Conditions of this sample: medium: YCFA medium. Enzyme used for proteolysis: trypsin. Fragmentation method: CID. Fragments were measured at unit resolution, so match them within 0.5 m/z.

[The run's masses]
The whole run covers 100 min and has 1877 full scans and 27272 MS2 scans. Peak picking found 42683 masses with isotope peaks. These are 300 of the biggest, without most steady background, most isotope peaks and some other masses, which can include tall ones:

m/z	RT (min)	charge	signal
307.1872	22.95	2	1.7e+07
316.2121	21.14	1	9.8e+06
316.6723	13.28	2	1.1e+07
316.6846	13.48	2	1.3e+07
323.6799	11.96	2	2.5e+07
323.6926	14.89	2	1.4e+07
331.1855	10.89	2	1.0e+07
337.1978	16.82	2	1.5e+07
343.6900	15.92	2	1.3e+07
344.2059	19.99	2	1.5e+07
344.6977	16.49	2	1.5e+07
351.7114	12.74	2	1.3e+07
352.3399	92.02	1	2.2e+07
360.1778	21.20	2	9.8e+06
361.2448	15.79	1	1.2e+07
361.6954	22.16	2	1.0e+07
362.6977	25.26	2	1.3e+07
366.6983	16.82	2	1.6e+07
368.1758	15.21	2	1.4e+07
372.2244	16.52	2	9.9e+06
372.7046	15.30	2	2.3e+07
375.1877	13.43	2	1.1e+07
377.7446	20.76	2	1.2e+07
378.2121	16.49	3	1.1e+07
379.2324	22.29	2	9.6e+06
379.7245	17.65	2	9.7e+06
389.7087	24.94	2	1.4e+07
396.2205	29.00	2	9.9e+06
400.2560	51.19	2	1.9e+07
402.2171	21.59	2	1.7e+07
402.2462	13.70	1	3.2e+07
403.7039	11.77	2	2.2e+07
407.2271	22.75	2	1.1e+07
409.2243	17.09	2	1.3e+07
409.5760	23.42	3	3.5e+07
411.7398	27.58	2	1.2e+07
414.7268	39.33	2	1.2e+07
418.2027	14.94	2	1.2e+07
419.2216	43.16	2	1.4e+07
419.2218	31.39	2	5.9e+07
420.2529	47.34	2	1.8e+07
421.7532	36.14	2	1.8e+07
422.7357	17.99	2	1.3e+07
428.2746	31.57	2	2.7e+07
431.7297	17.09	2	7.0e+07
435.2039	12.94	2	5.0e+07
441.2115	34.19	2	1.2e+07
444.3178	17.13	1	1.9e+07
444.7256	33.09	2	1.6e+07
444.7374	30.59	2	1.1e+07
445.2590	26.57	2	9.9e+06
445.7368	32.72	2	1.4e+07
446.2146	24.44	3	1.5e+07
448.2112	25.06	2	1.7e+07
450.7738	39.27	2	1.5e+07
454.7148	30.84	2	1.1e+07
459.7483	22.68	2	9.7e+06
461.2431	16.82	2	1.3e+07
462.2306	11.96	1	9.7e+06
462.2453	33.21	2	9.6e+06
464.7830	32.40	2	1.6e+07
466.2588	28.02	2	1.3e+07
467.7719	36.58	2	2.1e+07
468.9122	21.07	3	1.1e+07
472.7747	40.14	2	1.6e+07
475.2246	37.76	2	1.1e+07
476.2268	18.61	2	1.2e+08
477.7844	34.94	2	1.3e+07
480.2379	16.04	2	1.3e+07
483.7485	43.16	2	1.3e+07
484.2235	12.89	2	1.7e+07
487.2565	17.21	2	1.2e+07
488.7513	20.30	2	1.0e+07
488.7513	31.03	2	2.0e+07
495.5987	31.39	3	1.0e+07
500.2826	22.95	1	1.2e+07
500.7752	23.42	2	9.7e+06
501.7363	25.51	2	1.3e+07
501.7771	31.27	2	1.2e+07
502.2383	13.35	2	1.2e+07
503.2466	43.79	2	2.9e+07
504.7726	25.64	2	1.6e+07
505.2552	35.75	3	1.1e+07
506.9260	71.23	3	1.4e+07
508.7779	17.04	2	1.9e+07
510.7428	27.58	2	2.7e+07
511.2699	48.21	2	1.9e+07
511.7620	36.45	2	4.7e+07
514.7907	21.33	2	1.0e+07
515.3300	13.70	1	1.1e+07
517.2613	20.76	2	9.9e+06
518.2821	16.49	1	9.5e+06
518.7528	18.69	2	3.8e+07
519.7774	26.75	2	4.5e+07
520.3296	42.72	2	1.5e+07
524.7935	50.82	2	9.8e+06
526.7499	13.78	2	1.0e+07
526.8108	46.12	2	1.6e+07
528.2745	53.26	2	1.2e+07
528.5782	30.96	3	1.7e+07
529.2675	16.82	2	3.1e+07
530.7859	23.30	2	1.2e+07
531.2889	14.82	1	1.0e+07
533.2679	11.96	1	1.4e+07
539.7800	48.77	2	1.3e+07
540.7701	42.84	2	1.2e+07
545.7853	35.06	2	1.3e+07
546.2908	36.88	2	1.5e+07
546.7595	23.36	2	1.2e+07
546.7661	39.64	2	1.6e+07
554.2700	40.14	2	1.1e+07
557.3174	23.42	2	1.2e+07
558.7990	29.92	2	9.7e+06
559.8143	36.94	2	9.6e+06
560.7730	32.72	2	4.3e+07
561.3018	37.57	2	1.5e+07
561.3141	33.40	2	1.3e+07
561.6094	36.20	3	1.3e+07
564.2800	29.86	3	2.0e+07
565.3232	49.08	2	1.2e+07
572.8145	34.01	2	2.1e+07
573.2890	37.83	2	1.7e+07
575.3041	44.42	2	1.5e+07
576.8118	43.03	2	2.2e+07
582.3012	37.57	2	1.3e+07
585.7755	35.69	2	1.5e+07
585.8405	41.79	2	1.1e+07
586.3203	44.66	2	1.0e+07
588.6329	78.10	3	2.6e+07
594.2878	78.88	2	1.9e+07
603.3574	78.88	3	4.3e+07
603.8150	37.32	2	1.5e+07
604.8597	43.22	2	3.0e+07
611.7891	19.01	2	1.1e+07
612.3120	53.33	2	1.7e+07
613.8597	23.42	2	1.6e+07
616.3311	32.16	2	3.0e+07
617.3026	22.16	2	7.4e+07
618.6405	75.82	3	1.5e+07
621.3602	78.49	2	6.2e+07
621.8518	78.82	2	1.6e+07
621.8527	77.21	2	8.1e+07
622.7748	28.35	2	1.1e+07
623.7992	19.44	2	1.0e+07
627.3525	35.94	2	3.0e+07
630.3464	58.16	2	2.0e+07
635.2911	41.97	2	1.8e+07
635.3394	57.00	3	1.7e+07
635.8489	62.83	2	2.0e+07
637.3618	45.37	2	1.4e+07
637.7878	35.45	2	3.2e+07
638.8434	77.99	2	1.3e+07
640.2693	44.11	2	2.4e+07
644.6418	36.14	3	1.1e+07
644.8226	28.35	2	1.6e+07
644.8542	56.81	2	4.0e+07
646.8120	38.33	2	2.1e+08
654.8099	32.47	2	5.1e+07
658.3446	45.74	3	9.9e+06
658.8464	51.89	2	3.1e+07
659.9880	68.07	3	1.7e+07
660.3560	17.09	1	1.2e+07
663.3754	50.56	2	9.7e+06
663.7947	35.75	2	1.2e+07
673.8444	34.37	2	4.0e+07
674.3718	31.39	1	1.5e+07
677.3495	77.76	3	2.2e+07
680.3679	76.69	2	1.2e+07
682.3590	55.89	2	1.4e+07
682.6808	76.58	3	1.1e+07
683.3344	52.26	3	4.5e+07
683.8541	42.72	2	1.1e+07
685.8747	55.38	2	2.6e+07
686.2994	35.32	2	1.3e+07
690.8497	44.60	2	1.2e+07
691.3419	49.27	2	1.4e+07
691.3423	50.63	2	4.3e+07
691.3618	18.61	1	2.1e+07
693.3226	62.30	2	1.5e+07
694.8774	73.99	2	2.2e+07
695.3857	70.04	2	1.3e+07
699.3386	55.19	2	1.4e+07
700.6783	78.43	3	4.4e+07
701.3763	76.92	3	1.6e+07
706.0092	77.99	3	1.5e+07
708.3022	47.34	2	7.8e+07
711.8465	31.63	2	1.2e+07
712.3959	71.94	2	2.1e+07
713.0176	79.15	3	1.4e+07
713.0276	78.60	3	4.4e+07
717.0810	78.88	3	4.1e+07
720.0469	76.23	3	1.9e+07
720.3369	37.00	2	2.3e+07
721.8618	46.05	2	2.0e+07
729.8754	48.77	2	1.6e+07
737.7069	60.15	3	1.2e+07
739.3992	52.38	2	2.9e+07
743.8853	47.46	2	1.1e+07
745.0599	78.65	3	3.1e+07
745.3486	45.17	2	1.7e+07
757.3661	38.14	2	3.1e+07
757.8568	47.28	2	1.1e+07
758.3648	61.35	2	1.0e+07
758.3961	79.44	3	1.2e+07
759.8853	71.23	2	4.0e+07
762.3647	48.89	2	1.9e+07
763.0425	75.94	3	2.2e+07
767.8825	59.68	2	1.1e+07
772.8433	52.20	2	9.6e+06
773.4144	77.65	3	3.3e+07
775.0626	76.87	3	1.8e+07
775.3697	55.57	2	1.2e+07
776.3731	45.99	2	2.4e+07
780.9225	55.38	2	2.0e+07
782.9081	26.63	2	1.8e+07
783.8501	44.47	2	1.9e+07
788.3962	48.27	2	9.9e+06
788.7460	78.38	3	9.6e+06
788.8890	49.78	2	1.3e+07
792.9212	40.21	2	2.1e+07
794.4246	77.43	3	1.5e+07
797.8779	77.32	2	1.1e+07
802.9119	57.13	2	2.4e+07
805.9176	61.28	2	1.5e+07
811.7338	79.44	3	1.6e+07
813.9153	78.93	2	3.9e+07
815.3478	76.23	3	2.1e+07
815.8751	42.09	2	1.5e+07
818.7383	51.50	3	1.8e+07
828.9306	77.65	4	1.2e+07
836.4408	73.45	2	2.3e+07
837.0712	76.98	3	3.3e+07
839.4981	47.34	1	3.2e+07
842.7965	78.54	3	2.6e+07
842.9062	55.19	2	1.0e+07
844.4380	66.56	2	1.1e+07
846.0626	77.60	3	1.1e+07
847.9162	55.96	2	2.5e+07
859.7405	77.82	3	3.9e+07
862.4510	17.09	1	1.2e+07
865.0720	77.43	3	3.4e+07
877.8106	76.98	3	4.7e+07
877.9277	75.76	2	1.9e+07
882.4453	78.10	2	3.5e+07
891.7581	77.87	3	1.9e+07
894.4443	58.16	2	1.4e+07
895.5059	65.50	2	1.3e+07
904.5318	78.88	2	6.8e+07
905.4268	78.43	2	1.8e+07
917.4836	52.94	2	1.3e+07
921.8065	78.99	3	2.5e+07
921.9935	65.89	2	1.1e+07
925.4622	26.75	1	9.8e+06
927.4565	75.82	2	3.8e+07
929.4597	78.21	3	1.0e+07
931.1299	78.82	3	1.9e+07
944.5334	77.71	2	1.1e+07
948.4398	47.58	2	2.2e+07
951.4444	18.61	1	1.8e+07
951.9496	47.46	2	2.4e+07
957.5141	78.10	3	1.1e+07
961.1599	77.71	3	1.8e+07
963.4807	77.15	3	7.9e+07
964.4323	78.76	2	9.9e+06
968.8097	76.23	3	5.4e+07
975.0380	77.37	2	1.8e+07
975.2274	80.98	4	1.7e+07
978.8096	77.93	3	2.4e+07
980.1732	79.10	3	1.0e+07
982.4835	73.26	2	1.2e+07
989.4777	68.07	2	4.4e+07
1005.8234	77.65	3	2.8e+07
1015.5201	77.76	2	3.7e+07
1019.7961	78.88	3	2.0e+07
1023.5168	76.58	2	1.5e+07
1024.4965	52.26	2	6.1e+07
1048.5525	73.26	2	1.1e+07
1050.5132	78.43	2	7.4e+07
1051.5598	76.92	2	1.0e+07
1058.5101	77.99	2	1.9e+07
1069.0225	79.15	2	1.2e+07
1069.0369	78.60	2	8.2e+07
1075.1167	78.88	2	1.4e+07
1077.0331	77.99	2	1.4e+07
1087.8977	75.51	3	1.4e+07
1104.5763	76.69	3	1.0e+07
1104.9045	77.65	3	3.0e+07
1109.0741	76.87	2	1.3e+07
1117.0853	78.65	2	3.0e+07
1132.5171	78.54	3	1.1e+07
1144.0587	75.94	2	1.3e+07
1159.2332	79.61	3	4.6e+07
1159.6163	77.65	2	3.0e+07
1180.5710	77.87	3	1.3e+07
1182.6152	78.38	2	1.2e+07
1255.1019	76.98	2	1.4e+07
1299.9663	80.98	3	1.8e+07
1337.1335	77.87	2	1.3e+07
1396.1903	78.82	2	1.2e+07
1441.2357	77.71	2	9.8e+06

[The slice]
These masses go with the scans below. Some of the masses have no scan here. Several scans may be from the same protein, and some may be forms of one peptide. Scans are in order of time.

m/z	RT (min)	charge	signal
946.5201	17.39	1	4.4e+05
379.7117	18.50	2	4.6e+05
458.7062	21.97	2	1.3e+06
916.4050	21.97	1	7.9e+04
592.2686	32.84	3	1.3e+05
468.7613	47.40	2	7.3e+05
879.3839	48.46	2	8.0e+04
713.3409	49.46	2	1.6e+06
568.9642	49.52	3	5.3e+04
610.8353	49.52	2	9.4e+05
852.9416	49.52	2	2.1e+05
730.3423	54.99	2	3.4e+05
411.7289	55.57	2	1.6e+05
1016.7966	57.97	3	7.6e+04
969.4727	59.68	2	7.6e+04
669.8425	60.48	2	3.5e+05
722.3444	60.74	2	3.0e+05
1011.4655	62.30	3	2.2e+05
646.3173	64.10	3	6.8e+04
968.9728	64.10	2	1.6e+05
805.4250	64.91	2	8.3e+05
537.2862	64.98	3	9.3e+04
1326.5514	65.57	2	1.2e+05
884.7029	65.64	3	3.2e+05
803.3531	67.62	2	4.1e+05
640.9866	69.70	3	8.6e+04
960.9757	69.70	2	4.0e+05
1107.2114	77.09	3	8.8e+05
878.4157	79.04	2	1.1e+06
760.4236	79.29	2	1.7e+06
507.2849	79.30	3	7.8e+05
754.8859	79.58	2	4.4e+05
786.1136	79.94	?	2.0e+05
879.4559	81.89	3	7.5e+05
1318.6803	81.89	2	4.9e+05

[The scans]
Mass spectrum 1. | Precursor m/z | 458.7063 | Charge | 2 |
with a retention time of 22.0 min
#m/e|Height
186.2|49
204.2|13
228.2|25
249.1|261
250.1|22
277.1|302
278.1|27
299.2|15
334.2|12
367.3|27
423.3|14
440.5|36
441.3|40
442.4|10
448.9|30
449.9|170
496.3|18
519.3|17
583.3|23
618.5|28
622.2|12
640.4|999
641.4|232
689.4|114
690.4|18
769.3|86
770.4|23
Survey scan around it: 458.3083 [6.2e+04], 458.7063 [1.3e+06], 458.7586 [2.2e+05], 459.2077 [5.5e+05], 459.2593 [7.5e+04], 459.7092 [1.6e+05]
Ions assigned: 204.2 y2; 367.3 y3; 583.3 y5; 640.4 y6; 769.3 y7; 277.1 b2; 334.2 b3; 770.4 b7; 186.2 y2-18; 249.1 a2; 449.9 precursor-18^2; 641.4 y6 13C
Peptide call: FEGSEYGK (prob. 0.99)
From: UDP-2-acetamido-2,6-beta-L-arabino-hexul-4-ose reductase (SAMN02745229_03785, A0A1M6ETB6, Butyrivibrio fibrisolvens)

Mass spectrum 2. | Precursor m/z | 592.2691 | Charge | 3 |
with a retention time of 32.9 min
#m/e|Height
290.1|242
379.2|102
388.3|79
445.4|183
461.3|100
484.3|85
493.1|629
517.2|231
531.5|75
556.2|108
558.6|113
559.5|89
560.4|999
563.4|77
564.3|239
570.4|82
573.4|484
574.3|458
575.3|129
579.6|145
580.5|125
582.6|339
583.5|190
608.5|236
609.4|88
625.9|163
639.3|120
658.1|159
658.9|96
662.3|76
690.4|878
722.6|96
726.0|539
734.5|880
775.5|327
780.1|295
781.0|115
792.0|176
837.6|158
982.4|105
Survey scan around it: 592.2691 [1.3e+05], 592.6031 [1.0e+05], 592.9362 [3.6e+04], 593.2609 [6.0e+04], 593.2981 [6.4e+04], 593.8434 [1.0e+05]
Ions assigned: 290.1 y2; 662.3 y5; 531.5 y9^2; 560.4 y10^2; 625.9 y11^2; 690.4 y12^2; 726.0 y13^2; 484.3 y13^3; 379.2 b4-17; 639.3 b6-17; 982.4 b10-18; 734.5 b14-18^2; 792.0 b15-18^2; 775.5 y6 or y14^2
Peptide call: QPVAEMGGDDIEKDDR (prob. 0.99)
From: DUF3160 domain-containing protein (SAMN02745229_03167, A0A1M6BJ46, Butyrivibrio fibrisolvens)

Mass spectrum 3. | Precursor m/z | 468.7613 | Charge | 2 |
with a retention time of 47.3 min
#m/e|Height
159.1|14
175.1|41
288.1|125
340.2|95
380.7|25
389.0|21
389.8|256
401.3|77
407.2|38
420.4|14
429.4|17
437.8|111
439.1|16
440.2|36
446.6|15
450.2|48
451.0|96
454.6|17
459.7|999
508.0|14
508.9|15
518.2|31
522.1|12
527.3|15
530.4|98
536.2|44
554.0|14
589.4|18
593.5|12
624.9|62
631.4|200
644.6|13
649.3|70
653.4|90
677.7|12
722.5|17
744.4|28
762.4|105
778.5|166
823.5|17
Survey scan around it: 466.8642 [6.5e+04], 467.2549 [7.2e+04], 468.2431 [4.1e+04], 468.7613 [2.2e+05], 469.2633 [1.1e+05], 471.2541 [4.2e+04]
Ions assigned: 175.1 y1; 401.3 y3; 530.4 y4; 631.4 y5; 778.5 y6; 389.8 y6^2; 440.2 y7^2; 407.2 b4; 536.2 b5; 649.3 b6; 762.4 b7; 380.7 y6-18^2; 518.2 b5-18; 744.4 b7-18; 288.1 b3-18 or y2; 459.7 precursor-18^2
Peptide call: GTFTELIR (prob. 0.99)
From: UDP-2-acetamido-2,6-beta-L-arabino-hexul-4-ose reductase (SAMN02745229_03785, A0A1M6ETB6, Butyrivibrio fibrisolvens)

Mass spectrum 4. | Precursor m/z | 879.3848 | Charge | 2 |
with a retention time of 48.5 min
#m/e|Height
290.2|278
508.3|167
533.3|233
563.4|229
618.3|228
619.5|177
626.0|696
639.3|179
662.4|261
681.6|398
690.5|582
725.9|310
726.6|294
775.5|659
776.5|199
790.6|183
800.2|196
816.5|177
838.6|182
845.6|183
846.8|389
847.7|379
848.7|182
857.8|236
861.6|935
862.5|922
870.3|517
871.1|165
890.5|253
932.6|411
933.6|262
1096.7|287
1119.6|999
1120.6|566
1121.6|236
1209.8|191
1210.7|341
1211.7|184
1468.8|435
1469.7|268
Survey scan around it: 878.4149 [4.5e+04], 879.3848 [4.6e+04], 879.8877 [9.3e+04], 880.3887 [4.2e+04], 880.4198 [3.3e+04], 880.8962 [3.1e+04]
Against scan 2, this peptide measures about 17.03 Da lighter. The peaks in common include that scan's y5, y11^2, y12^2 and y13^2.
Ions assigned: 533.3 y4; 662.4 y5; 775.5 y6; 890.5 y7; 1119.6 y10; 626.0 y11^2; 690.5 y12^2; 725.9 y13^2; 508.3 b5; 639.3 b6; 1096.7 b11; 1468.8 b14; 681.6 y12-18^2; 290.2 y2 or b3-18; 870.3 precursor-18^2; 776.5 y6 13C; 1120.6 y10 13C; 1469.7 b14 13C
Peptide call: [Gln->pyro-Glu]-QPVAEMGGDDIEKDDR (prob. 0.99)
From: DUF3160 domain-containing protein (SAMN02745229_03167, A0A1M6BJ46, Butyrivibrio fibrisolvens)

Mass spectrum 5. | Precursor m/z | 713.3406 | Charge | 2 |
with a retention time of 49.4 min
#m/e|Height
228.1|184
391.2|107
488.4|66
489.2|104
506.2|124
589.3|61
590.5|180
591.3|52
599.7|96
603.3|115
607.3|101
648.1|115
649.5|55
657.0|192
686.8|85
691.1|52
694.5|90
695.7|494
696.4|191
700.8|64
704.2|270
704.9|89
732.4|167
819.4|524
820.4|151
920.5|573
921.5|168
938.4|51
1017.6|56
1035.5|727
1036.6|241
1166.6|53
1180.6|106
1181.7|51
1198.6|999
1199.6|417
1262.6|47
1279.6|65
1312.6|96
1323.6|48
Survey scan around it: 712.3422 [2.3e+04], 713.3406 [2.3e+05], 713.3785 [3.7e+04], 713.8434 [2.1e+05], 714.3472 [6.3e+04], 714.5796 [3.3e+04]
Ions assigned: 488.4 y4; 603.3 y5; 732.4 y6; 819.4 y7; 920.5 y8; 1035.5 y9; 1198.6 y10; 599.7 y10^2; 1312.6 y11; 657.0 y11^2; 228.1 b2; 391.2 b3; 506.2 b4; 607.3 b5; 694.5 b6; 938.4 b8; 1166.6 b10; 1279.6 b11; 1017.6 y9-18; 1180.6 y10-18; 489.2 b4-17; 589.3 b5-18; 1262.6 b11-17; 704.2 precursor-18^2; 820.4 y7 13C; 921.5 y8 13C; 1036.6 y9 13C; 1181.7 y10-18 13C; 1199.6 y10 13C
Peptide call: INYDTSEDDLLK (prob. 0.99)
From: DUF3160 domain-containing protein (SAMN02745229_03167, A0A1M6BJ46, Butyrivibrio fibrisolvens)

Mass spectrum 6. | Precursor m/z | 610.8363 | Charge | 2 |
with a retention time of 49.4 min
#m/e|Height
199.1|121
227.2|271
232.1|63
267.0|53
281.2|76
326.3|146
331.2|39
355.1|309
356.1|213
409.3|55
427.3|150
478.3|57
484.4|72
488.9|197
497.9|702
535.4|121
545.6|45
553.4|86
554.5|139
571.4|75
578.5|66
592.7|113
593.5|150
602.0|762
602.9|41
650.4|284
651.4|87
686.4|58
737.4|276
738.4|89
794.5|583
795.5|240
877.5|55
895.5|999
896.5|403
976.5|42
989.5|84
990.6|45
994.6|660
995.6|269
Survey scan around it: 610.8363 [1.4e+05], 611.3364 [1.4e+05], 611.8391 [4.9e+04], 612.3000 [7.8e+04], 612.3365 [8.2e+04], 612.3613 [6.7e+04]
Ions assigned: 232.1 y2; 331.2 y3; 478.3 y4; 535.4 y5; 650.4 y6; 737.4 y7; 794.5 y8; 895.5 y9; 994.6 y10; 497.9 y10^2; 554.5 y11^2; 227.2 b2; 326.3 b3; 427.3 b4; 484.4 b5; 571.4 b6; 686.4 b7; 989.5 b10; 877.5 y9-18; 976.5 y10-18; 488.9 y10-18^2; 409.3 b4-18; 553.4 b6-18; 199.1 a2; 602.0 precursor-18^2; 651.4 y6 13C; 738.4 y7 13C; 795.5 y8 13C; 896.5 y9 13C; 990.6 b10 13C; 995.6 y10 13C
Peptide call: ILVTGSN[Deamidated]GFVGR (prob. 0.99)
From: UDP-2-acetamido-2,6-beta-L-arabino-hexul-4-ose reductase (SAMN02745229_03785, A0A1M6ETB6, Butyrivibrio fibrisolvens)

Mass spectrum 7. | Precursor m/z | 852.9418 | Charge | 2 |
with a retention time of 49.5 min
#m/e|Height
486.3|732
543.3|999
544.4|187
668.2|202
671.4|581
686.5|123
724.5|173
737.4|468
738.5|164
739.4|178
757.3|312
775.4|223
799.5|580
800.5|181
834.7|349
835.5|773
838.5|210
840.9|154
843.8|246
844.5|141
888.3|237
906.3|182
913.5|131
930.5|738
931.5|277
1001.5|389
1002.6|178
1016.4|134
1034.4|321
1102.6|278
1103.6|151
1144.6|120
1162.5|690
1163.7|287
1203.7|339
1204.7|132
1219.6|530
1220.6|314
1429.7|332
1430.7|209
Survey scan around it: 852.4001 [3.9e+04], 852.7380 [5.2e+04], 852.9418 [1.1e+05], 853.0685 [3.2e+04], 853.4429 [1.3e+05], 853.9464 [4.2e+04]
Ions assigned: 486.3 y4; 543.3 y5; 671.4 y6; 799.5 y7; 930.5 y8; 1001.5 y9; 1102.6 y10; 1203.7 y11; 668.2 y12^2; 724.5 y13^2; 775.4 b8; 906.3 b9; 1034.4 b10; 1162.5 b11; 1219.6 b12; 1429.7 b14; 913.5 y8-17; 686.5 b7-18; 1016.4 b10-18; 1144.6 b11-18; 843.8 precursor-18^2; 544.4 y5 13C; 800.5 y7 13C; 931.5 y8 13C; 1002.6 y9 13C; 1103.6 y10 13C; 1163.7 b11 13C; 1204.7 y11 13C; 1220.6 b12 13C
Peptide call: ASVLMTTAMQQGPITR (prob. 0.99)
From: DUF3160 domain-containing protein (SAMN02745229_03167, A0A1M6BJ46, Butyrivibrio fibrisolvens)

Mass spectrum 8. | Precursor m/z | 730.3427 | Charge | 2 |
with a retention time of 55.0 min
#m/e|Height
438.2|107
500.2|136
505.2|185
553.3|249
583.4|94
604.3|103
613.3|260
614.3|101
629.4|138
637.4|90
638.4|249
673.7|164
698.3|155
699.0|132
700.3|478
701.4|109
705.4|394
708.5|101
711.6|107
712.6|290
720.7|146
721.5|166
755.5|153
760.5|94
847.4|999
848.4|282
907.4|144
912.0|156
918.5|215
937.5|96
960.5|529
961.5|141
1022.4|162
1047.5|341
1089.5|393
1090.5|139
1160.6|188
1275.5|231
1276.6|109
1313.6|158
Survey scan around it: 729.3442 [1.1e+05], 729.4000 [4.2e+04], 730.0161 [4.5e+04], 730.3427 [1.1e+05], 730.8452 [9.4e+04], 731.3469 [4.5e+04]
Ions assigned: 438.2 y3; 553.3 y4; 700.3 y5; 847.4 y6; 960.5 y7; 1089.5 y8; 1275.5 y10; 638.4 y10^2; 673.7 y11^2; 500.2 b5; 613.3 b6; 760.5 b7; 907.4 b8; 1022.4 b9; 1313.6 b11; 721.5 precursor-18^2; 614.3 b6 13C; 701.4 y5 13C; 848.4 y6 13C; 961.5 y7 13C; 1090.5 y8 13C; 1276.6 y10 13C
Peptide call: LAGEELFM[Oxidation]DYQK (prob. 0.99)
From: UDP-2-acetamido-2,6-beta-L-arabino-hexul-4-ose reductase (SAMN02745229_03785, A0A1M6ETB6, Butyrivibrio fibrisolvens)

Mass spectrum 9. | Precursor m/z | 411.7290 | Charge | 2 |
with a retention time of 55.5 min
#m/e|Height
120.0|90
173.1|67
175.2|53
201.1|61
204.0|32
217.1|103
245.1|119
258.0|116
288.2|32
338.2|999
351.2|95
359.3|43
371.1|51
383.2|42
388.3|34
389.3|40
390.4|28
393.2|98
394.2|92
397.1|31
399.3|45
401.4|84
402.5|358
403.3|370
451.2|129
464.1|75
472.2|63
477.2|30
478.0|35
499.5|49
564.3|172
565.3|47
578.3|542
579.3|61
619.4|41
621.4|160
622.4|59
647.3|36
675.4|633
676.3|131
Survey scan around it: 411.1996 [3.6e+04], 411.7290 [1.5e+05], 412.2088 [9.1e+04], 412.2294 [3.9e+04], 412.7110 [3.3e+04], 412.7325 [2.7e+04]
Ions assigned: 204.0 y2; 351.2 y3; 578.3 y5; 675.4 y6; 338.2 y6^2; 245.1 b2; 472.2 b4; 619.4 b5; 676.3 b6; 217.1 a2; 402.5 precursor-18^2; 579.3 y5 13C
Peptide call: FPNLFGK (prob. 0.95)
From: UDP-2-acetamido-2,6-beta-L-arabino-hexul-4-ose reductase (SAMN02745229_03785, A0A1M6ETB6, Butyrivibrio fibrisolvens)

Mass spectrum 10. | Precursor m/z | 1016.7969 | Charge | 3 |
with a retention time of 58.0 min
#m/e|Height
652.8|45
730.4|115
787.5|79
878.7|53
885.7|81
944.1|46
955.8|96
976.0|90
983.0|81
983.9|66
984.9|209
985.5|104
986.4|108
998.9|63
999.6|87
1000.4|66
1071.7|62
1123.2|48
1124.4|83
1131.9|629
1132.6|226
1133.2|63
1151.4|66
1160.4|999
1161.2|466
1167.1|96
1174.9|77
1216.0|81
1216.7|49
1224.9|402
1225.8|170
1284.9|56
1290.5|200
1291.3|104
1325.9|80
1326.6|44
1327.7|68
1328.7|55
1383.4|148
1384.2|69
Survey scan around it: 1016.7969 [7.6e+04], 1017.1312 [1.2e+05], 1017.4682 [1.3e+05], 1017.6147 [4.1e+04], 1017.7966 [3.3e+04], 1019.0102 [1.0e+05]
Ions assigned: 1071.7 y11; 983.0 y19^2; 1131.9 y22^2; 1160.4 y23^2; 1224.9 y24^2; 1290.5 y25^2; 1325.9 y26^2; 1383.4 y27^2; 955.8 y28^3; 730.4 b7; 787.5 b8; 1132.6 b23^2
Peptide call: ALVDAMEGPSINSTITM[Oxidation]DDGGATDHVAESK (prob. 0.90)
From: DUF3160 domain-containing protein (SAMN02745229_03167, A0A1M6BJ46, Butyrivibrio fibrisolvens)

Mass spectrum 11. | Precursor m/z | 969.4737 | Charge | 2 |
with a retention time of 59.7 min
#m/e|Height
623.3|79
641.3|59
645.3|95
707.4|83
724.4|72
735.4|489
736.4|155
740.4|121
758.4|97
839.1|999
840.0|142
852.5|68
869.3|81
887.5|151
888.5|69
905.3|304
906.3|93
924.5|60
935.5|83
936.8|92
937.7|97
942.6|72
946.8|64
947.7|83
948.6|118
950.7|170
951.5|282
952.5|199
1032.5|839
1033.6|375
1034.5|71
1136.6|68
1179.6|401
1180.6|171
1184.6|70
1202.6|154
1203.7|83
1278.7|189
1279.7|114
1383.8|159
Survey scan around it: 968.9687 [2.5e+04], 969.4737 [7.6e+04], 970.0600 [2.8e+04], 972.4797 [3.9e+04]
Ions assigned: 735.4 y7; 935.5 y9; 1032.5 y10; 1179.6 y11; 1278.7 y12; 839.1 y16^2; 758.4 b7; 905.3 b8; 1202.6 b11; 641.3 b6-18; 740.4 b7-18; 887.5 b8-18; 1184.6 b11-18; 736.4 y7 13C; 888.5 b8-18 13C; 906.3 b8 13C; 1033.6 y10 13C; 1180.6 y11 13C; 1203.7 b11 13C; 1279.7 y12 13C
Peptide call: EMPSTLVM[Oxidation]PSIPEGSFAK with an M+1 precursor (prob. 0.90)
From: UDP-2-acetamido-2,6-beta-L-arabino-hexul-4-ose reductase (SAMN02745229_03785, A0A1M6ETB6, Butyrivibrio fibrisolvens)

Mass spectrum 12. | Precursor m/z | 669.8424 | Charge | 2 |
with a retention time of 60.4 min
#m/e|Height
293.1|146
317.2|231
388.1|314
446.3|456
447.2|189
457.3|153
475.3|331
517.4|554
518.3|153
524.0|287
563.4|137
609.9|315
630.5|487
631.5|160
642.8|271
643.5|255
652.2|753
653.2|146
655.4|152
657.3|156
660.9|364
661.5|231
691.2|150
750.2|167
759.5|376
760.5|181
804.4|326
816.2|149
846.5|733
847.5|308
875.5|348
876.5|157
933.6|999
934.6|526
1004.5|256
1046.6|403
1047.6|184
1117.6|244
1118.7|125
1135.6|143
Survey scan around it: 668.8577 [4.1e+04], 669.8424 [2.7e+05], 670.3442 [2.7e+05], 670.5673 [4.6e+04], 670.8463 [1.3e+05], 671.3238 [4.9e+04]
Ions assigned: 317.2 y3; 446.3 y4; 517.4 y5; 630.5 y6; 759.5 y7; 846.5 y8; 933.6 y9; 1046.6 y10; 524.0 y10^2; 293.1 b2; 1135.6 b10; 475.3 b4-18; 804.4 b7-18; 875.5 b8-18; 1004.5 b9-18; 1117.6 b10-18; 660.9 precursor-18^2; 447.2 y4 13C; 518.3 y5 13C; 631.5 y6 13C; 760.5 y7 13C; 847.5 y8 13C; 876.5 b8-18 13C; 934.6 y9 13C; 1047.6 y10 13C; 1118.7 b10-18 13C
Peptide call: EYLSSELAELGK (prob. 0.99)
From: DUF3160 domain-containing protein (SAMN02745229_03167, A0A1M6BJ46, Butyrivibrio fibrisolvens)

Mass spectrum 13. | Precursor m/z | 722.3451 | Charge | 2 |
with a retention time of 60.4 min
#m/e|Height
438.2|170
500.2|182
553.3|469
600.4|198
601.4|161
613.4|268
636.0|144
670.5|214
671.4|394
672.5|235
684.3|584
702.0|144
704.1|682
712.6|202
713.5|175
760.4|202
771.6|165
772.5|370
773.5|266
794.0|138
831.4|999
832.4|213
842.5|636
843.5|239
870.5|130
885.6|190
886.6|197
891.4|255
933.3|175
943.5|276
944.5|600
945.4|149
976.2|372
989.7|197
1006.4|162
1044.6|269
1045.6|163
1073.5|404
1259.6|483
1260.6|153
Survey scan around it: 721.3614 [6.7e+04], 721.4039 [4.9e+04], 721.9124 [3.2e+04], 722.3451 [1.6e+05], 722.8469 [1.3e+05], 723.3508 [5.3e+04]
Against scan 8, the neutral mass is about 16.00 Da lighter. Shared peaks include scan 8's b5, b6, b7, y3 and y4. Shifted by that mass: scan 8's b8 to 891.4, b9 to 1006.4, y5 to 684.3, y6 to 831.4, y7 to 944.5.
Ions assigned: 438.2 y3; 553.3 y4; 684.3 y5; 831.4 y6; 944.5 y7; 1073.5 y8; 1259.6 y10; 500.2 b5; 613.4 b6; 760.4 b7; 891.4 b8; 1006.4 b9; 832.4 y6 13C; 945.4 y7 13C; 1260.6 y10 13C
Peptide call: LAGEELFMDYQK (prob. 0.99)
From: UDP-2-acetamido-2,6-beta-L-arabino-hexul-4-ose reductase (SAMN02745229_03785, A0A1M6ETB6, Butyrivibrio fibrisolvens)

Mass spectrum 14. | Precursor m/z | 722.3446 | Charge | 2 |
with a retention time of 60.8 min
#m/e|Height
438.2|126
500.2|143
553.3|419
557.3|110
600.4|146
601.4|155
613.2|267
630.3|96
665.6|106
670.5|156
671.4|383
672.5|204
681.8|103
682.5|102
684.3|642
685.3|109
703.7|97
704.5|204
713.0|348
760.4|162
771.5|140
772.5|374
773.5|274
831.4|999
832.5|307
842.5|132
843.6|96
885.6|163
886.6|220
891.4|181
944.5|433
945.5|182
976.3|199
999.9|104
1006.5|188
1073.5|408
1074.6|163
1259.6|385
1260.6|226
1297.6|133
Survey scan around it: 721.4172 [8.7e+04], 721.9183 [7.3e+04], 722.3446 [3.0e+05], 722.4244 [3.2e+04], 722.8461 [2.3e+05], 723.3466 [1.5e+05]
The same precursor as scan 13 and at about the same time. Recurring here: scan 13's b9, y3, y4, y5, y6, y7, y8 and y10.
Ions assigned: 438.2 y3; 553.3 y4; 684.3 y5; 831.4 y6; 944.5 y7; 1073.5 y8; 1259.6 y10; 630.3 y10^2; 500.2 b5; 613.2 b6; 760.4 b7; 891.4 b8; 1006.5 b9; 1297.6 b11; 713.0 precursor-18^2; 685.3 y5 13C; 832.5 y6 13C; 945.5 y7 13C; 1074.6 y8 13C; 1260.6 y10 13C
Peptide call: LAGEELFMDYQK (prob. 0.99)
From: UDP-2-acetamido-2,6-beta-L-arabino-hexul-4-ose reductase (SAMN02745229_03785, A0A1M6ETB6, Butyrivibrio fibrisolvens)

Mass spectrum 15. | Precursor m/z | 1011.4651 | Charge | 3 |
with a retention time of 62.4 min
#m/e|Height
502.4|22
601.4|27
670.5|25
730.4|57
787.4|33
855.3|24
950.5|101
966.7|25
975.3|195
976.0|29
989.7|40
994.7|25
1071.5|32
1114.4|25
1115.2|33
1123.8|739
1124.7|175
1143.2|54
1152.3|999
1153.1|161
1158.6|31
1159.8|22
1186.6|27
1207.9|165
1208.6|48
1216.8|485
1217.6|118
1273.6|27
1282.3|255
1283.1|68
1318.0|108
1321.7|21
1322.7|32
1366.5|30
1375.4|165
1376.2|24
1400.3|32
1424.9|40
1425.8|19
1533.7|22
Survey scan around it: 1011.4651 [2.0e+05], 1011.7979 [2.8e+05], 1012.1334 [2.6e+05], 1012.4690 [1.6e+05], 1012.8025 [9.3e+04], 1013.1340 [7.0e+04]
Compared with scan 10, the neutral mass is about 16.00 Da lighter. Shared peaks include scan 10's b7, b8 and y11. Shifted by that mass, divided by the ion's charge: that scan's y19^2 to 975.3, y22^2 to 1123.8, y23^2 to 1152.3, y24^2 to 1216.8, y25^2 to 1282.3.
Ions assigned: 670.5 y6; 1071.5 y11; 1186.6 y12; 1533.7 y15; 975.3 y19^2; 1123.8 y22^2; 1152.3 y23^2; 1216.8 y24^2; 1282.3 y25^2; 855.3 y25^3; 1318.0 y26^2; 1375.4 y27^2; 1424.9 y28^2; 950.5 y28^3; 601.4 b6; 730.4 b7; 787.4 b8; 1400.3 b28^2; 1143.2 y23-18^2; 1207.9 y24-18^2 or y24-17^2
Peptide call: ALVDAMEGPSINSTITMDDGGATDHVAESK (prob. 0.90)
From: DUF3160 domain-containing protein (SAMN02745229_03167, A0A1M6BJ46, Butyrivibrio fibrisolvens)

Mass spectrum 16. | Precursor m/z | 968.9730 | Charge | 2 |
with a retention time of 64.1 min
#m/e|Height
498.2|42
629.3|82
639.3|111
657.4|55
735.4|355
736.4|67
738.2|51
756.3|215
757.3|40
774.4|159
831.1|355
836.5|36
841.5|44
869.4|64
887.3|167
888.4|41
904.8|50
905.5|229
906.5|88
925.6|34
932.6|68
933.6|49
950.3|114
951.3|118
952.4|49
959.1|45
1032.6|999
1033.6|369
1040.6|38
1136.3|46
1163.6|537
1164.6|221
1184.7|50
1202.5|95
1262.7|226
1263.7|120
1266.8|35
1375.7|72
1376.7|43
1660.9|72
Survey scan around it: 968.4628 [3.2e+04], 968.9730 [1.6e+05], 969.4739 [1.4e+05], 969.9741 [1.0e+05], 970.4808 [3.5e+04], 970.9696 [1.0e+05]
Ions assigned: 735.4 y7; 1032.6 y10; 1163.6 y11; 1262.7 y12; 1375.7 y13; 1660.9 y16; 831.1 y16^2; 774.4 b7; 905.5 b8; 1202.5 b11; 657.4 b6-18; 756.3 b7-18; 887.3 b8-18; 1184.7 b11-18; 736.4 y7 13C; 757.3 b7-18 13C; 906.5 b8 13C; 1033.6 y10 13C; 1164.6 y11 13C; 1263.7 y12 13C; 1376.7 y13 13C
Peptide call: EM[Oxidation]PSTLVMPSIPEGSFAK (prob. 0.90)
From: UDP-2-acetamido-2,6-beta-L-arabino-hexul-4-ose reductase (SAMN02745229_03785, A0A1M6ETB6, Butyrivibrio fibrisolvens)

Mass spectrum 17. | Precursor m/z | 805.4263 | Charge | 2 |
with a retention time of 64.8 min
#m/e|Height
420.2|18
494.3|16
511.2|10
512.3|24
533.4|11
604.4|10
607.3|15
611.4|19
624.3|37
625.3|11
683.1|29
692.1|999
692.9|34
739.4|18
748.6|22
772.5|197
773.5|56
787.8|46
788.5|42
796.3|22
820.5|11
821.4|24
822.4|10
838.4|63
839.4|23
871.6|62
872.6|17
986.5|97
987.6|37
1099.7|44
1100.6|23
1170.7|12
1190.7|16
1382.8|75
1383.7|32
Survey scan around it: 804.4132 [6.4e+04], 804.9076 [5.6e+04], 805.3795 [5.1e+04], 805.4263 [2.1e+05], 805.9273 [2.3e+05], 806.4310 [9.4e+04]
Ions assigned: 533.4 y5; 604.4 y6; 772.5 y8; 871.6 y9; 986.5 y10; 1099.7 y11; 1382.8 y14; 692.1 y14^2; 748.6 y15^2; 624.3 b6; 739.4 b7; 838.4 b8; 1190.7 b12; 494.3 b5-17; 607.3 b6-17; 820.5 b8-18; 821.4 b8-17; 625.3 b6 13C; 773.5 y8 13C; 822.4 b8-17 13C; 839.4 b8 13C; 872.6 y9 13C; 987.6 y10 13C; 1100.6 y11 13C; 1383.7 y14 13C
Peptide call: NLPDALDVPAALGSEK (prob. 0.99)
From: DUF3160 domain-containing protein (SAMN02745229_03167, A0A1M6BJ46, Butyrivibrio fibrisolvens)

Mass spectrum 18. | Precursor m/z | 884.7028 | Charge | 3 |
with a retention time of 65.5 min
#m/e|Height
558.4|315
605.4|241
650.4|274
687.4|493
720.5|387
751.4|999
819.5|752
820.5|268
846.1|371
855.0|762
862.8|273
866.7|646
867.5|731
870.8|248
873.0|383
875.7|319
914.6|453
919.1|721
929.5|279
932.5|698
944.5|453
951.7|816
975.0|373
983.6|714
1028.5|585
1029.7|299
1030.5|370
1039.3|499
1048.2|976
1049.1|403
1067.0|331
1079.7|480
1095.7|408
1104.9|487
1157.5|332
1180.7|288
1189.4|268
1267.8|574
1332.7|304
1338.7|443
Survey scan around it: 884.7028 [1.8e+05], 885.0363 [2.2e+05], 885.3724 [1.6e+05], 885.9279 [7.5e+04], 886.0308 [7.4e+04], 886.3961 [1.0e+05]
Ions assigned: 650.4 y5; 751.4 y6; 914.6 y7; 1028.5 y8; 1157.5 y9; 855.0 y14^2; 919.1 y15^2; 983.6 y16^2; 1048.2 y17^2; 1104.9 y18^2; 558.4 b5; 687.4 b6; 944.5 b8; 1332.7 b12; 951.7 b16^2; 1189.4 b20^2; 1029.7 y8 13C
Peptide call: AMELLEEQGDTDYENYTENMEK (prob. 0.99)
From: DUF3160 domain-containing protein (SAMN02745229_03167, A0A1M6BJ46, Butyrivibrio fibrisolvens)

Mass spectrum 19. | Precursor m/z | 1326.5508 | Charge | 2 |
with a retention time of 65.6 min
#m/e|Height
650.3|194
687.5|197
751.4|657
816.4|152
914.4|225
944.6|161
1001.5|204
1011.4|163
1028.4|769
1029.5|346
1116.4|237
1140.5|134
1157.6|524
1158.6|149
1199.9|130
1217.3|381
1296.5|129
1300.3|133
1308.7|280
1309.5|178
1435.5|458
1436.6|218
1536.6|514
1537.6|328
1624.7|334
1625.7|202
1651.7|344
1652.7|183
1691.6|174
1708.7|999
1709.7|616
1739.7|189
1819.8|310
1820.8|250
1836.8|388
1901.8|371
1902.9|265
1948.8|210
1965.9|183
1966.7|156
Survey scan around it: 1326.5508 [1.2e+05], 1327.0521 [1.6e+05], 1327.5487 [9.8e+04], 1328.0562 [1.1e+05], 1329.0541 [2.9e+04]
Same neutral mass as scan 18, at another charge and at about the same time. Shared peaks include that scan's b6, b8, y5, y6, y7, y8 and y9.
Ions assigned: 650.3 y5; 751.4 y6; 914.4 y7; 1028.4 y8; 1157.6 y9; 1435.5 y11; 1536.6 y12; 1651.7 y13; 1708.7 y14; 1836.8 y15; 1965.9 y16; 687.5 b6; 816.4 b7; 944.6 b8; 1001.5 b9; 1116.4 b10; 1624.7 b14; 1901.8 b16; 1011.4 y8-17; 1140.5 y9-17; 1948.8 y16-17; 1029.5 y8 13C; 1158.6 y9 13C; 1436.6 y11 13C; 1537.6 y12 13C; 1625.7 b14 13C; 1652.7 y13 13C; 1709.7 y14 13C; 1902.9 b16 13C; 1966.7 y16 13C
Peptide call: AMELLEEQGDTDYENYTENMEK (prob. 0.99)
From: DUF3160 domain-containing protein (SAMN02745229_03167, A0A1M6BJ46, Butyrivibrio fibrisolvens)

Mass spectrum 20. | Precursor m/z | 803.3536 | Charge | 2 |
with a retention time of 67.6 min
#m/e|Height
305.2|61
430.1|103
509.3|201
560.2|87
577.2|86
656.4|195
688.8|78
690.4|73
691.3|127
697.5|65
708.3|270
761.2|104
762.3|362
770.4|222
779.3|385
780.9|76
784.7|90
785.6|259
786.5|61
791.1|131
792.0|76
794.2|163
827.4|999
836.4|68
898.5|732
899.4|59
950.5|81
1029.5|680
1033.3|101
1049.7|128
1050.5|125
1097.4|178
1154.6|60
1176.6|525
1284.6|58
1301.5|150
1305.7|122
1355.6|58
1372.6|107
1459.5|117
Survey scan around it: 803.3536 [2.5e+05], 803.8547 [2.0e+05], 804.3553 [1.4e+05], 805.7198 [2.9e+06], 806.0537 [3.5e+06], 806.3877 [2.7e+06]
Ions assigned: 305.2 y3; 509.3 y5; 656.4 y6; 770.4 y7; 827.4 y8; 898.5 y9; 1029.5 y10; 1176.6 y11; 1305.7 y12; 688.8 y13^2; 430.1 b4; 577.2 b5; 708.3 b6; 779.3 b7; 836.4 b8; 950.5 b9; 1097.4 b10; 1154.6 b11; 1301.5 b12; 1372.6 b13; 1459.5 b14; 560.2 b5-17; 690.4 b6-18; 691.3 b6-17; 762.3 b7-17; 1284.6 b12-17; 1355.6 b13-17; 794.2 precursor-18^2; 899.4 y9 13C
Peptide call: DNAEFMAGNFGFASK (prob. 0.99)
From: UDP-2-acetamido-2,6-beta-L-arabino-hexul-4-ose reductase (SAMN02745229_03785, A0A1M6ETB6, Butyrivibrio fibrisolvens)

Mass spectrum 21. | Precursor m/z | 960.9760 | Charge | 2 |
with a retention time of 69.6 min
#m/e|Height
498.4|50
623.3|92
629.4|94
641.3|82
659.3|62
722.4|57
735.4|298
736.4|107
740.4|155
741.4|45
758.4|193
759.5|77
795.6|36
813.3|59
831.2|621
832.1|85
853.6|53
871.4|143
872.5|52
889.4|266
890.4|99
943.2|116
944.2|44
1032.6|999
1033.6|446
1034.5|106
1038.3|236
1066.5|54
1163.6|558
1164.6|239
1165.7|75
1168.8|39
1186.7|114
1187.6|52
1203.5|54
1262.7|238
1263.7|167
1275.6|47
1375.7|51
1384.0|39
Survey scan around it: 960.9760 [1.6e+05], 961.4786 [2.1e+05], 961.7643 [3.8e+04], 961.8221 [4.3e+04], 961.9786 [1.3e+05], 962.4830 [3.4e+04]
Compared with scan 16, the neutral mass is about 15.99 Da lighter. Shared peaks include scan 16's y7, y10, y11, y12, y13 and y16^2. Shifted by that mass: that scan's b7 to 758.4, b8 to 889.4, b11 to 1186.7.
Ions assigned: 735.4 y7; 1032.6 y10; 1163.6 y11; 1262.7 y12; 1375.7 y13; 831.2 y16^2; 659.3 b6; 758.4 b7; 889.4 b8; 1186.7 b11; 641.3 b6-18; 740.4 b7-18; 871.4 b8-18; 736.4 y7 13C; 759.5 b7 13C; 872.5 b8-18 13C; 890.4 b8 13C; 1033.6 y10 13C; 1164.6 y11 13C; 1187.6 b11 13C; 1263.7 y12 13C
Peptide call: EMPSTLVMPSIPEGSFAK (prob. 0.90)
From: UDP-2-acetamido-2,6-beta-L-arabino-hexul-4-ose reductase (SAMN02745229_03785, A0A1M6ETB6, Butyrivibrio fibrisolvens)

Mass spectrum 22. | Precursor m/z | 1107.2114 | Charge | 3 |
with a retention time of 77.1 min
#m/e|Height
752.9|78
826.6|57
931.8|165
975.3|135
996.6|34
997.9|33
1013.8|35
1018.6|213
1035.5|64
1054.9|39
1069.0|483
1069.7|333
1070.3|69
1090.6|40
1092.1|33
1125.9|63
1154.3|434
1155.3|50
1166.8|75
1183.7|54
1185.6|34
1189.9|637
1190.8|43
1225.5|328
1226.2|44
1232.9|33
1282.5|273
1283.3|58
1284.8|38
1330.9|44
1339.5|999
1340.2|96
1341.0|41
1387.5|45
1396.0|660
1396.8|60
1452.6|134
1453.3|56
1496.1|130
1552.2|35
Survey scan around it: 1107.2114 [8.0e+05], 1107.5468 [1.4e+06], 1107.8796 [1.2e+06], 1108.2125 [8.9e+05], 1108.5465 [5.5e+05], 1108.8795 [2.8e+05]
Ions assigned: 1185.6 y9; 752.9 y12^2; 931.8 y15^2; 975.3 y16^2; 1018.6 y17^2; 1069.0 y18^2; 1154.3 y20^2; 1225.5 y22^2; 1339.5 y24^2; 1396.0 y25^2; 1452.6 y26^2; 1496.1 y27^2; 1183.7 b12; 1284.8 b13; 1189.9 y21^2 or b23^2; 1282.5 y10-18 or y23^2
Peptide call: SELSLINNAAGITSSPIFGFDEDYSQYKPR (prob. 0.99)
From: DUF3160 domain-containing protein (SAMN02745229_03167, A0A1M6BJ46, Butyrivibrio fibrisolvens)

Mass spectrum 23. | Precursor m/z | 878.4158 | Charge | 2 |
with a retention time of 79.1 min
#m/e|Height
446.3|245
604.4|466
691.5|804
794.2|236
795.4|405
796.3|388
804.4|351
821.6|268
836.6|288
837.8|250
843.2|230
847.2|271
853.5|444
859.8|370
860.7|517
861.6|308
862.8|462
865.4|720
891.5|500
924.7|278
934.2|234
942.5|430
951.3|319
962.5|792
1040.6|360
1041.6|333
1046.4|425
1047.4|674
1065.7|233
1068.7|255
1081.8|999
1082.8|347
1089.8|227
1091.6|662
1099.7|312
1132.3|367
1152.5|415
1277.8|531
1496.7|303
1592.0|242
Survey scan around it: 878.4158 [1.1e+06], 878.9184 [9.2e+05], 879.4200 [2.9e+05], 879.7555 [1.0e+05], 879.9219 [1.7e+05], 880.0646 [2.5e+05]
Ions assigned: 446.3 y3; 604.4 y5; 691.5 y6; 804.4 y7; 891.5 y8; 962.5 y9; 1091.6 y10; 1277.8 y11; 794.2 b6; 865.4 b7; 1065.7 b9; 1152.5 b10; 1496.7 b13; 847.2 b7-18
Peptide call: DDTFWEASLSSAWLK (prob. 0.99)
From: DUF3160 domain-containing protein (SAMN02745229_03167, A0A1M6BJ46, Butyrivibrio fibrisolvens)

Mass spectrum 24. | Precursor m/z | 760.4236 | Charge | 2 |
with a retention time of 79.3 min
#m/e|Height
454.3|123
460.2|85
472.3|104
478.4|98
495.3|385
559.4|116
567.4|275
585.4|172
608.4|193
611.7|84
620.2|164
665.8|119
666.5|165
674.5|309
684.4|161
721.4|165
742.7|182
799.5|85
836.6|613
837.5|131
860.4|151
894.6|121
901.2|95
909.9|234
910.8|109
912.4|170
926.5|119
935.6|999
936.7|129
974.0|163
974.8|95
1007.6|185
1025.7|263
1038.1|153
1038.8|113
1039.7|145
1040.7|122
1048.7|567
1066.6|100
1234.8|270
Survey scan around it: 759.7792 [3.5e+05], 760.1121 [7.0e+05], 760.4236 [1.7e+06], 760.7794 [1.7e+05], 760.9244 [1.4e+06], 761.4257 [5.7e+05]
Ions assigned: 495.3 y4; 608.4 y5; 721.4 y6; 836.6 y7; 935.6 y8; 1048.7 y9; 1234.8 y11; 674.5 y12^2; 472.3 b5; 585.4 b6; 684.4 b7; 799.5 b8; 912.4 b9; 1025.7 b10; 454.3 b5-18; 567.4 b6-18; 666.5 b7-18; 894.6 b9-18; 1007.6 b10-18; 837.5 y7 13C; 936.7 y8 13C
Peptide call: ATLGEIVDLLNSFK (prob. 0.99)
From: UDP-2-acetamido-2,6-beta-L-arabino-hexul-4-ose reductase (SAMN02745229_03785, A0A1M6ETB6, Butyrivibrio fibrisolvens)

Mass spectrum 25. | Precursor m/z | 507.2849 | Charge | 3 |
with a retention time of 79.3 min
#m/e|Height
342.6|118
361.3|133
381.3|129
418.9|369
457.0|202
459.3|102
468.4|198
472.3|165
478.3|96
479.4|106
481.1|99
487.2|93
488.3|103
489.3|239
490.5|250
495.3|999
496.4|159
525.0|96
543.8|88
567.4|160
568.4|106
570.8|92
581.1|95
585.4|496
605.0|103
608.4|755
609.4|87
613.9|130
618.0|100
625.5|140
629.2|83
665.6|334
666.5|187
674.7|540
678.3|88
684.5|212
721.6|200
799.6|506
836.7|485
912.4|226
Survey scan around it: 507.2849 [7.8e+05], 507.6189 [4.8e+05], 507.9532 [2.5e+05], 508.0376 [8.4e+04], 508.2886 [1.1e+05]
The same neutral mass as scan 24, in a different charge state and at about the same time. The peaks in common include that scan's b6, b7, b8, y4, y5, y6, y7 and y12^2.
Ions assigned: 381.3 y3; 495.3 y4; 608.4 y5; 721.6 y6; 361.3 y6^2; 836.7 y7; 418.9 y7^2; 468.4 y8^2; 525.0 y9^2; 618.0 y11^2; 674.7 y12^2; 472.3 b5; 585.4 b6; 684.5 b7; 799.6 b8; 457.0 b9^2; 613.9 b12^2; 478.3 y4-17; 665.6 y12-18^2; 567.4 b6-18; 605.0 b12-18^2; 496.4 y4 13C; 609.4 y5 13C
Peptide call: ATLGEIVDLLNSFK (prob. 0.99)
From: UDP-2-acetamido-2,6-beta-L-arabino-hexul-4-ose reductase (SAMN02745229_03785, A0A1M6ETB6, Butyrivibrio fibrisolvens)

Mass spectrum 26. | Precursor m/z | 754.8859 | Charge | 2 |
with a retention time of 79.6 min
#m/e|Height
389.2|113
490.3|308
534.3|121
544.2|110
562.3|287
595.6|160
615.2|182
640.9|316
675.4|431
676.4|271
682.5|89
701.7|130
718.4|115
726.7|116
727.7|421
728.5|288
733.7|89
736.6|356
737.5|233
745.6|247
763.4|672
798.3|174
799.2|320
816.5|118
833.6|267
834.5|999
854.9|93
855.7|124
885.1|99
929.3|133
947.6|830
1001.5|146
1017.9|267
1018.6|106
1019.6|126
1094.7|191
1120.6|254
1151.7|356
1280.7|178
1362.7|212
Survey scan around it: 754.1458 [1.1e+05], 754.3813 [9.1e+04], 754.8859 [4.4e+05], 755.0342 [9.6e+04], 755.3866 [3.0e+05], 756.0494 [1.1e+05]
Ions assigned: 389.2 y3; 490.3 y4; 676.4 y5; 763.4 y6; 834.5 y7; 947.6 y8; 1094.7 y9; 1151.7 y10; 1280.7 y11; 640.9 y11^2; 562.3 b5; 675.4 b6; 833.6 b8; 1019.6 b9; 1120.6 b10; 1362.7 b12; 544.2 b5-18; 1001.5 b9-18; 534.3 a5; 718.4 a7
Peptide call: DIEGFLASWTELK (prob. 0.99)
From: DUF3160 domain-containing protein (SAMN02745229_03167, A0A1M6BJ46, Butyrivibrio fibrisolvens)

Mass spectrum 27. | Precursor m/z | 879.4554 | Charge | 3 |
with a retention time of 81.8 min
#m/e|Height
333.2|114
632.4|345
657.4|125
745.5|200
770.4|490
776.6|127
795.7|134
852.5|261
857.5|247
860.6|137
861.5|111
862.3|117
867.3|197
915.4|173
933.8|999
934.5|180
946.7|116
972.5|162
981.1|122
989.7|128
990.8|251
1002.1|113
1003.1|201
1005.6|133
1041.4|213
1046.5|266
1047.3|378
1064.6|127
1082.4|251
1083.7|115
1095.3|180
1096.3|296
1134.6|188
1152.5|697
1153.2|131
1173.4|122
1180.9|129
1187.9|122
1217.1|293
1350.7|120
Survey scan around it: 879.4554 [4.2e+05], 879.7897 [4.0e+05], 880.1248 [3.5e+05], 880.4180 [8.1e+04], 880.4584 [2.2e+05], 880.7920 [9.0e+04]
Ions assigned: 333.2 y3; 632.4 y6; 745.5 y7; 1005.6 y9; 1134.6 y10; 852.5 y15^2; 990.8 y17^2; 1047.3 y18^2; 657.4 b6; 770.4 b7; 1046.5 b9; 946.7 b16^2; 1003.1 b17^2; 1096.3 b19^2; 1152.5 b20^2; 1217.1 b21^2; 915.4 b8-18; 933.8 b8 or y16^2
Peptide call: ATELELLYIDDLIEEMLDALEGK (prob. 0.90)
From: UDP-2-acetamido-2,6-beta-L-arabino-hexul-4-ose reductase (SAMN02745229_03785, A0A1M6ETB6, Butyrivibrio fibrisolvens)

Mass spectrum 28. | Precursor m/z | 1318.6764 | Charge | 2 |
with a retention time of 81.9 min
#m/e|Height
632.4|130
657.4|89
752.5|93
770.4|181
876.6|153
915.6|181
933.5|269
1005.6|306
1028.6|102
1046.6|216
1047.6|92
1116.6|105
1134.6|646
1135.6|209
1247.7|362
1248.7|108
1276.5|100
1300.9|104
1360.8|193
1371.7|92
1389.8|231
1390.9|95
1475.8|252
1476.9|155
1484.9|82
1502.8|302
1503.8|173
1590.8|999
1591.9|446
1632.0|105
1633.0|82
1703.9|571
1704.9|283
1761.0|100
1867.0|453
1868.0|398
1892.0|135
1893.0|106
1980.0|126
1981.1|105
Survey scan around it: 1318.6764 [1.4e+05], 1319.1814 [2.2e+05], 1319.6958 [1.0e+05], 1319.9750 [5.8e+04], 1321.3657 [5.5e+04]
The same neutral mass as scan 27, at another charge and at about the same time. Recurring here: scan 27's b6, b7, b9, y6, y9 and y10.
Ions assigned: 632.4 y6; 876.6 y8; 1005.6 y9; 1134.6 y10; 1247.7 y11; 1360.8 y12; 1475.8 y13; 1590.8 y14; 1703.9 y15; 1867.0 y16; 1980.0 y17; 657.4 b6; 770.4 b7; 933.5 b8; 1046.6 b9; 1389.8 b12; 1502.8 b13; 1632.0 b14; 1761.0 b15; 1892.0 b16; 1116.6 y10-18; 752.5 b7-18; 915.6 b8-18; 1028.6 b9-18; 1371.7 b12-18; 1484.9 b13-18; 1047.6 b9 13C; 1135.6 y10 13C; 1248.7 y11 13C; 1390.9 b12 13C; 1476.9 y13 13C; 1503.8 b13 13C; 1591.9 y14 13C; 1633.0 b14 13C; 1704.9 y15 13C; 1868.0 y16 13C; 1893.0 b16 13C; 1981.1 y17 13C
Peptide call: ATELELLYIDDLIEEMLDALEGK (prob. 0.90)
From: UDP-2-acetamido-2,6-beta-L-arabino-hexul-4-ose reductase (SAMN02745229_03785, A0A1M6ETB6, Butyrivibrio fibrisolvens)

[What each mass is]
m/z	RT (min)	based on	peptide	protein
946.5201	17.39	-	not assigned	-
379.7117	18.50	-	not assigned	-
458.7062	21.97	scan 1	FEGSEYGK	UDP-2-acetamido-2,6-beta-L-arabino-hexul-4-ose reductase (A0A1M6ETB6)
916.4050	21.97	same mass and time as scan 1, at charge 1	FEGSEYGK	UDP-2-acetamido-2,6-beta-L-arabino-hexul-4-ose reductase (A0A1M6ETB6)
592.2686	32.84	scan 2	QPVAEMGGDDIEKDDR	DUF3160 domain-containing protein (A0A1M6BJ46)
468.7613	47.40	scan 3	GTFTELIR	UDP-2-acetamido-2,6-beta-L-arabino-hexul-4-ose reductase (A0A1M6ETB6)
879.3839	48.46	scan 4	[Gln->pyro-Glu]-QPVAEMGGDDIEKDDR	DUF3160 domain-containing protein (A0A1M6BJ46)
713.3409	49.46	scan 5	INYDTSEDDLLK	DUF3160 domain-containing protein (A0A1M6BJ46)
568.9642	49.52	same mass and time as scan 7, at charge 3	ASVLMTTAMQQGPITR	DUF3160 domain-containing protein (A0A1M6BJ46)
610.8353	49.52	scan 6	ILVTGSN[Deamidated]GFVGR	UDP-2-acetamido-2,6-beta-L-arabino-hexul-4-ose reductase (A0A1M6ETB6)
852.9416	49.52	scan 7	ASVLMTTAMQQGPITR	DUF3160 domain-containing protein (A0A1M6BJ46)
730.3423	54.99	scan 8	LAGEELFM[Oxidation]DYQK	UDP-2-acetamido-2,6-beta-L-arabino-hexul-4-ose reductase (A0A1M6ETB6)
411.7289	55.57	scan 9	FPNLFGK	UDP-2-acetamido-2,6-beta-L-arabino-hexul-4-ose reductase (A0A1M6ETB6)
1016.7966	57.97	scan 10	ALVDAMEGPSINSTITM[Oxidation]DDGGATDHVAESK	DUF3160 domain-containing protein (A0A1M6BJ46)
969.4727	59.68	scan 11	EMPSTLVM[Oxidation]PSIPEGSFAK with an M+1 precursor	UDP-2-acetamido-2,6-beta-L-arabino-hexul-4-ose reductase (A0A1M6ETB6)
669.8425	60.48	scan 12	EYLSSELAELGK	DUF3160 domain-containing protein (A0A1M6BJ46)
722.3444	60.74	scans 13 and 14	LAGEELFMDYQK	UDP-2-acetamido-2,6-beta-L-arabino-hexul-4-ose reductase (A0A1M6ETB6)
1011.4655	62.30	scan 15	ALVDAMEGPSINSTITMDDGGATDHVAESK	DUF3160 domain-containing protein (A0A1M6BJ46)
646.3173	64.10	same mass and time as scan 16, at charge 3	EM[Oxidation]PSTLVMPSIPEGSFAK	UDP-2-acetamido-2,6-beta-L-arabino-hexul-4-ose reductase (A0A1M6ETB6)
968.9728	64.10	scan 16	EM[Oxidation]PSTLVMPSIPEGSFAK	UDP-2-acetamido-2,6-beta-L-arabino-hexul-4-ose reductase (A0A1M6ETB6)
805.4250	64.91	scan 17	NLPDALDVPAALGSEK	DUF3160 domain-containing protein (A0A1M6BJ46)
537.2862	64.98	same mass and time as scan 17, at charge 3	NLPDALDVPAALGSEK	DUF3160 domain-containing protein (A0A1M6BJ46)
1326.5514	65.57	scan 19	AMELLEEQGDTDYENYTENMEK	DUF3160 domain-containing protein (A0A1M6BJ46)
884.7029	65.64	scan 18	AMELLEEQGDTDYENYTENMEK	DUF3160 domain-containing protein (A0A1M6BJ46)
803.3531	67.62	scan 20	DNAEFMAGNFGFASK	UDP-2-acetamido-2,6-beta-L-arabino-hexul-4-ose reductase (A0A1M6ETB6)
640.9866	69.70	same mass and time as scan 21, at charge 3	EMPSTLVMPSIPEGSFAK	UDP-2-acetamido-2,6-beta-L-arabino-hexul-4-ose reductase (A0A1M6ETB6)
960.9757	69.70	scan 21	EMPSTLVMPSIPEGSFAK	UDP-2-acetamido-2,6-beta-L-arabino-hexul-4-ose reductase (A0A1M6ETB6)
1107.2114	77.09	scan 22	SELSLINNAAGITSSPIFGFDEDYSQYKPR	DUF3160 domain-containing protein (A0A1M6BJ46)
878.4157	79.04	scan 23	DDTFWEASLSSAWLK	DUF3160 domain-containing protein (A0A1M6BJ46)
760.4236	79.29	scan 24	ATLGEIVDLLNSFK	UDP-2-acetamido-2,6-beta-L-arabino-hexul-4-ose reductase (A0A1M6ETB6)
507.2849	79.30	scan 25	ATLGEIVDLLNSFK	UDP-2-acetamido-2,6-beta-L-arabino-hexul-4-ose reductase (A0A1M6ETB6)
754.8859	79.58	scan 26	DIEGFLASWTELK	DUF3160 domain-containing protein (A0A1M6BJ46)
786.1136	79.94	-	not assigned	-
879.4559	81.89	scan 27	ATELELLYIDDLIEEMLDALEGK	UDP-2-acetamido-2,6-beta-L-arabino-hexul-4-ose reductase (A0A1M6ETB6)
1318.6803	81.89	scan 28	ATELELLYIDDLIEEMLDALEGK	UDP-2-acetamido-2,6-beta-L-arabino-hexul-4-ose reductase (A0A1M6ETB6)

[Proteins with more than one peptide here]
- Scans 1, 3, 6, 8, 9, 11, 13, 14, 16, 20, 21, 24, 25, 27 and 28: 9 peptides of UDP-2-acetamido-2,6-beta-L-arabino-hexul-4-ose reductase (SAMN02745229_03785, A0A1M6ETB6, Butyrivibrio fibrisolvens). These scans cover residues 3-14, 72-86, 114-121, 124-135, 146-152, 181-203, 235-266 and 293-300 of its 425 residues.
- Scans 2, 4, 5, 7, 10, 12, 15, 17, 18, 19, 22, 23 and 26: 10 peptides of DUF3160 domain-containing protein (SAMN02745229_03167, A0A1M6BJ46, Butyrivibrio fibrisolvens). These scans cover residues 181-192, 244-273, 295-322, 374-403, 437-474, 483-497, 523-535 and 544-559 of its 757 residues.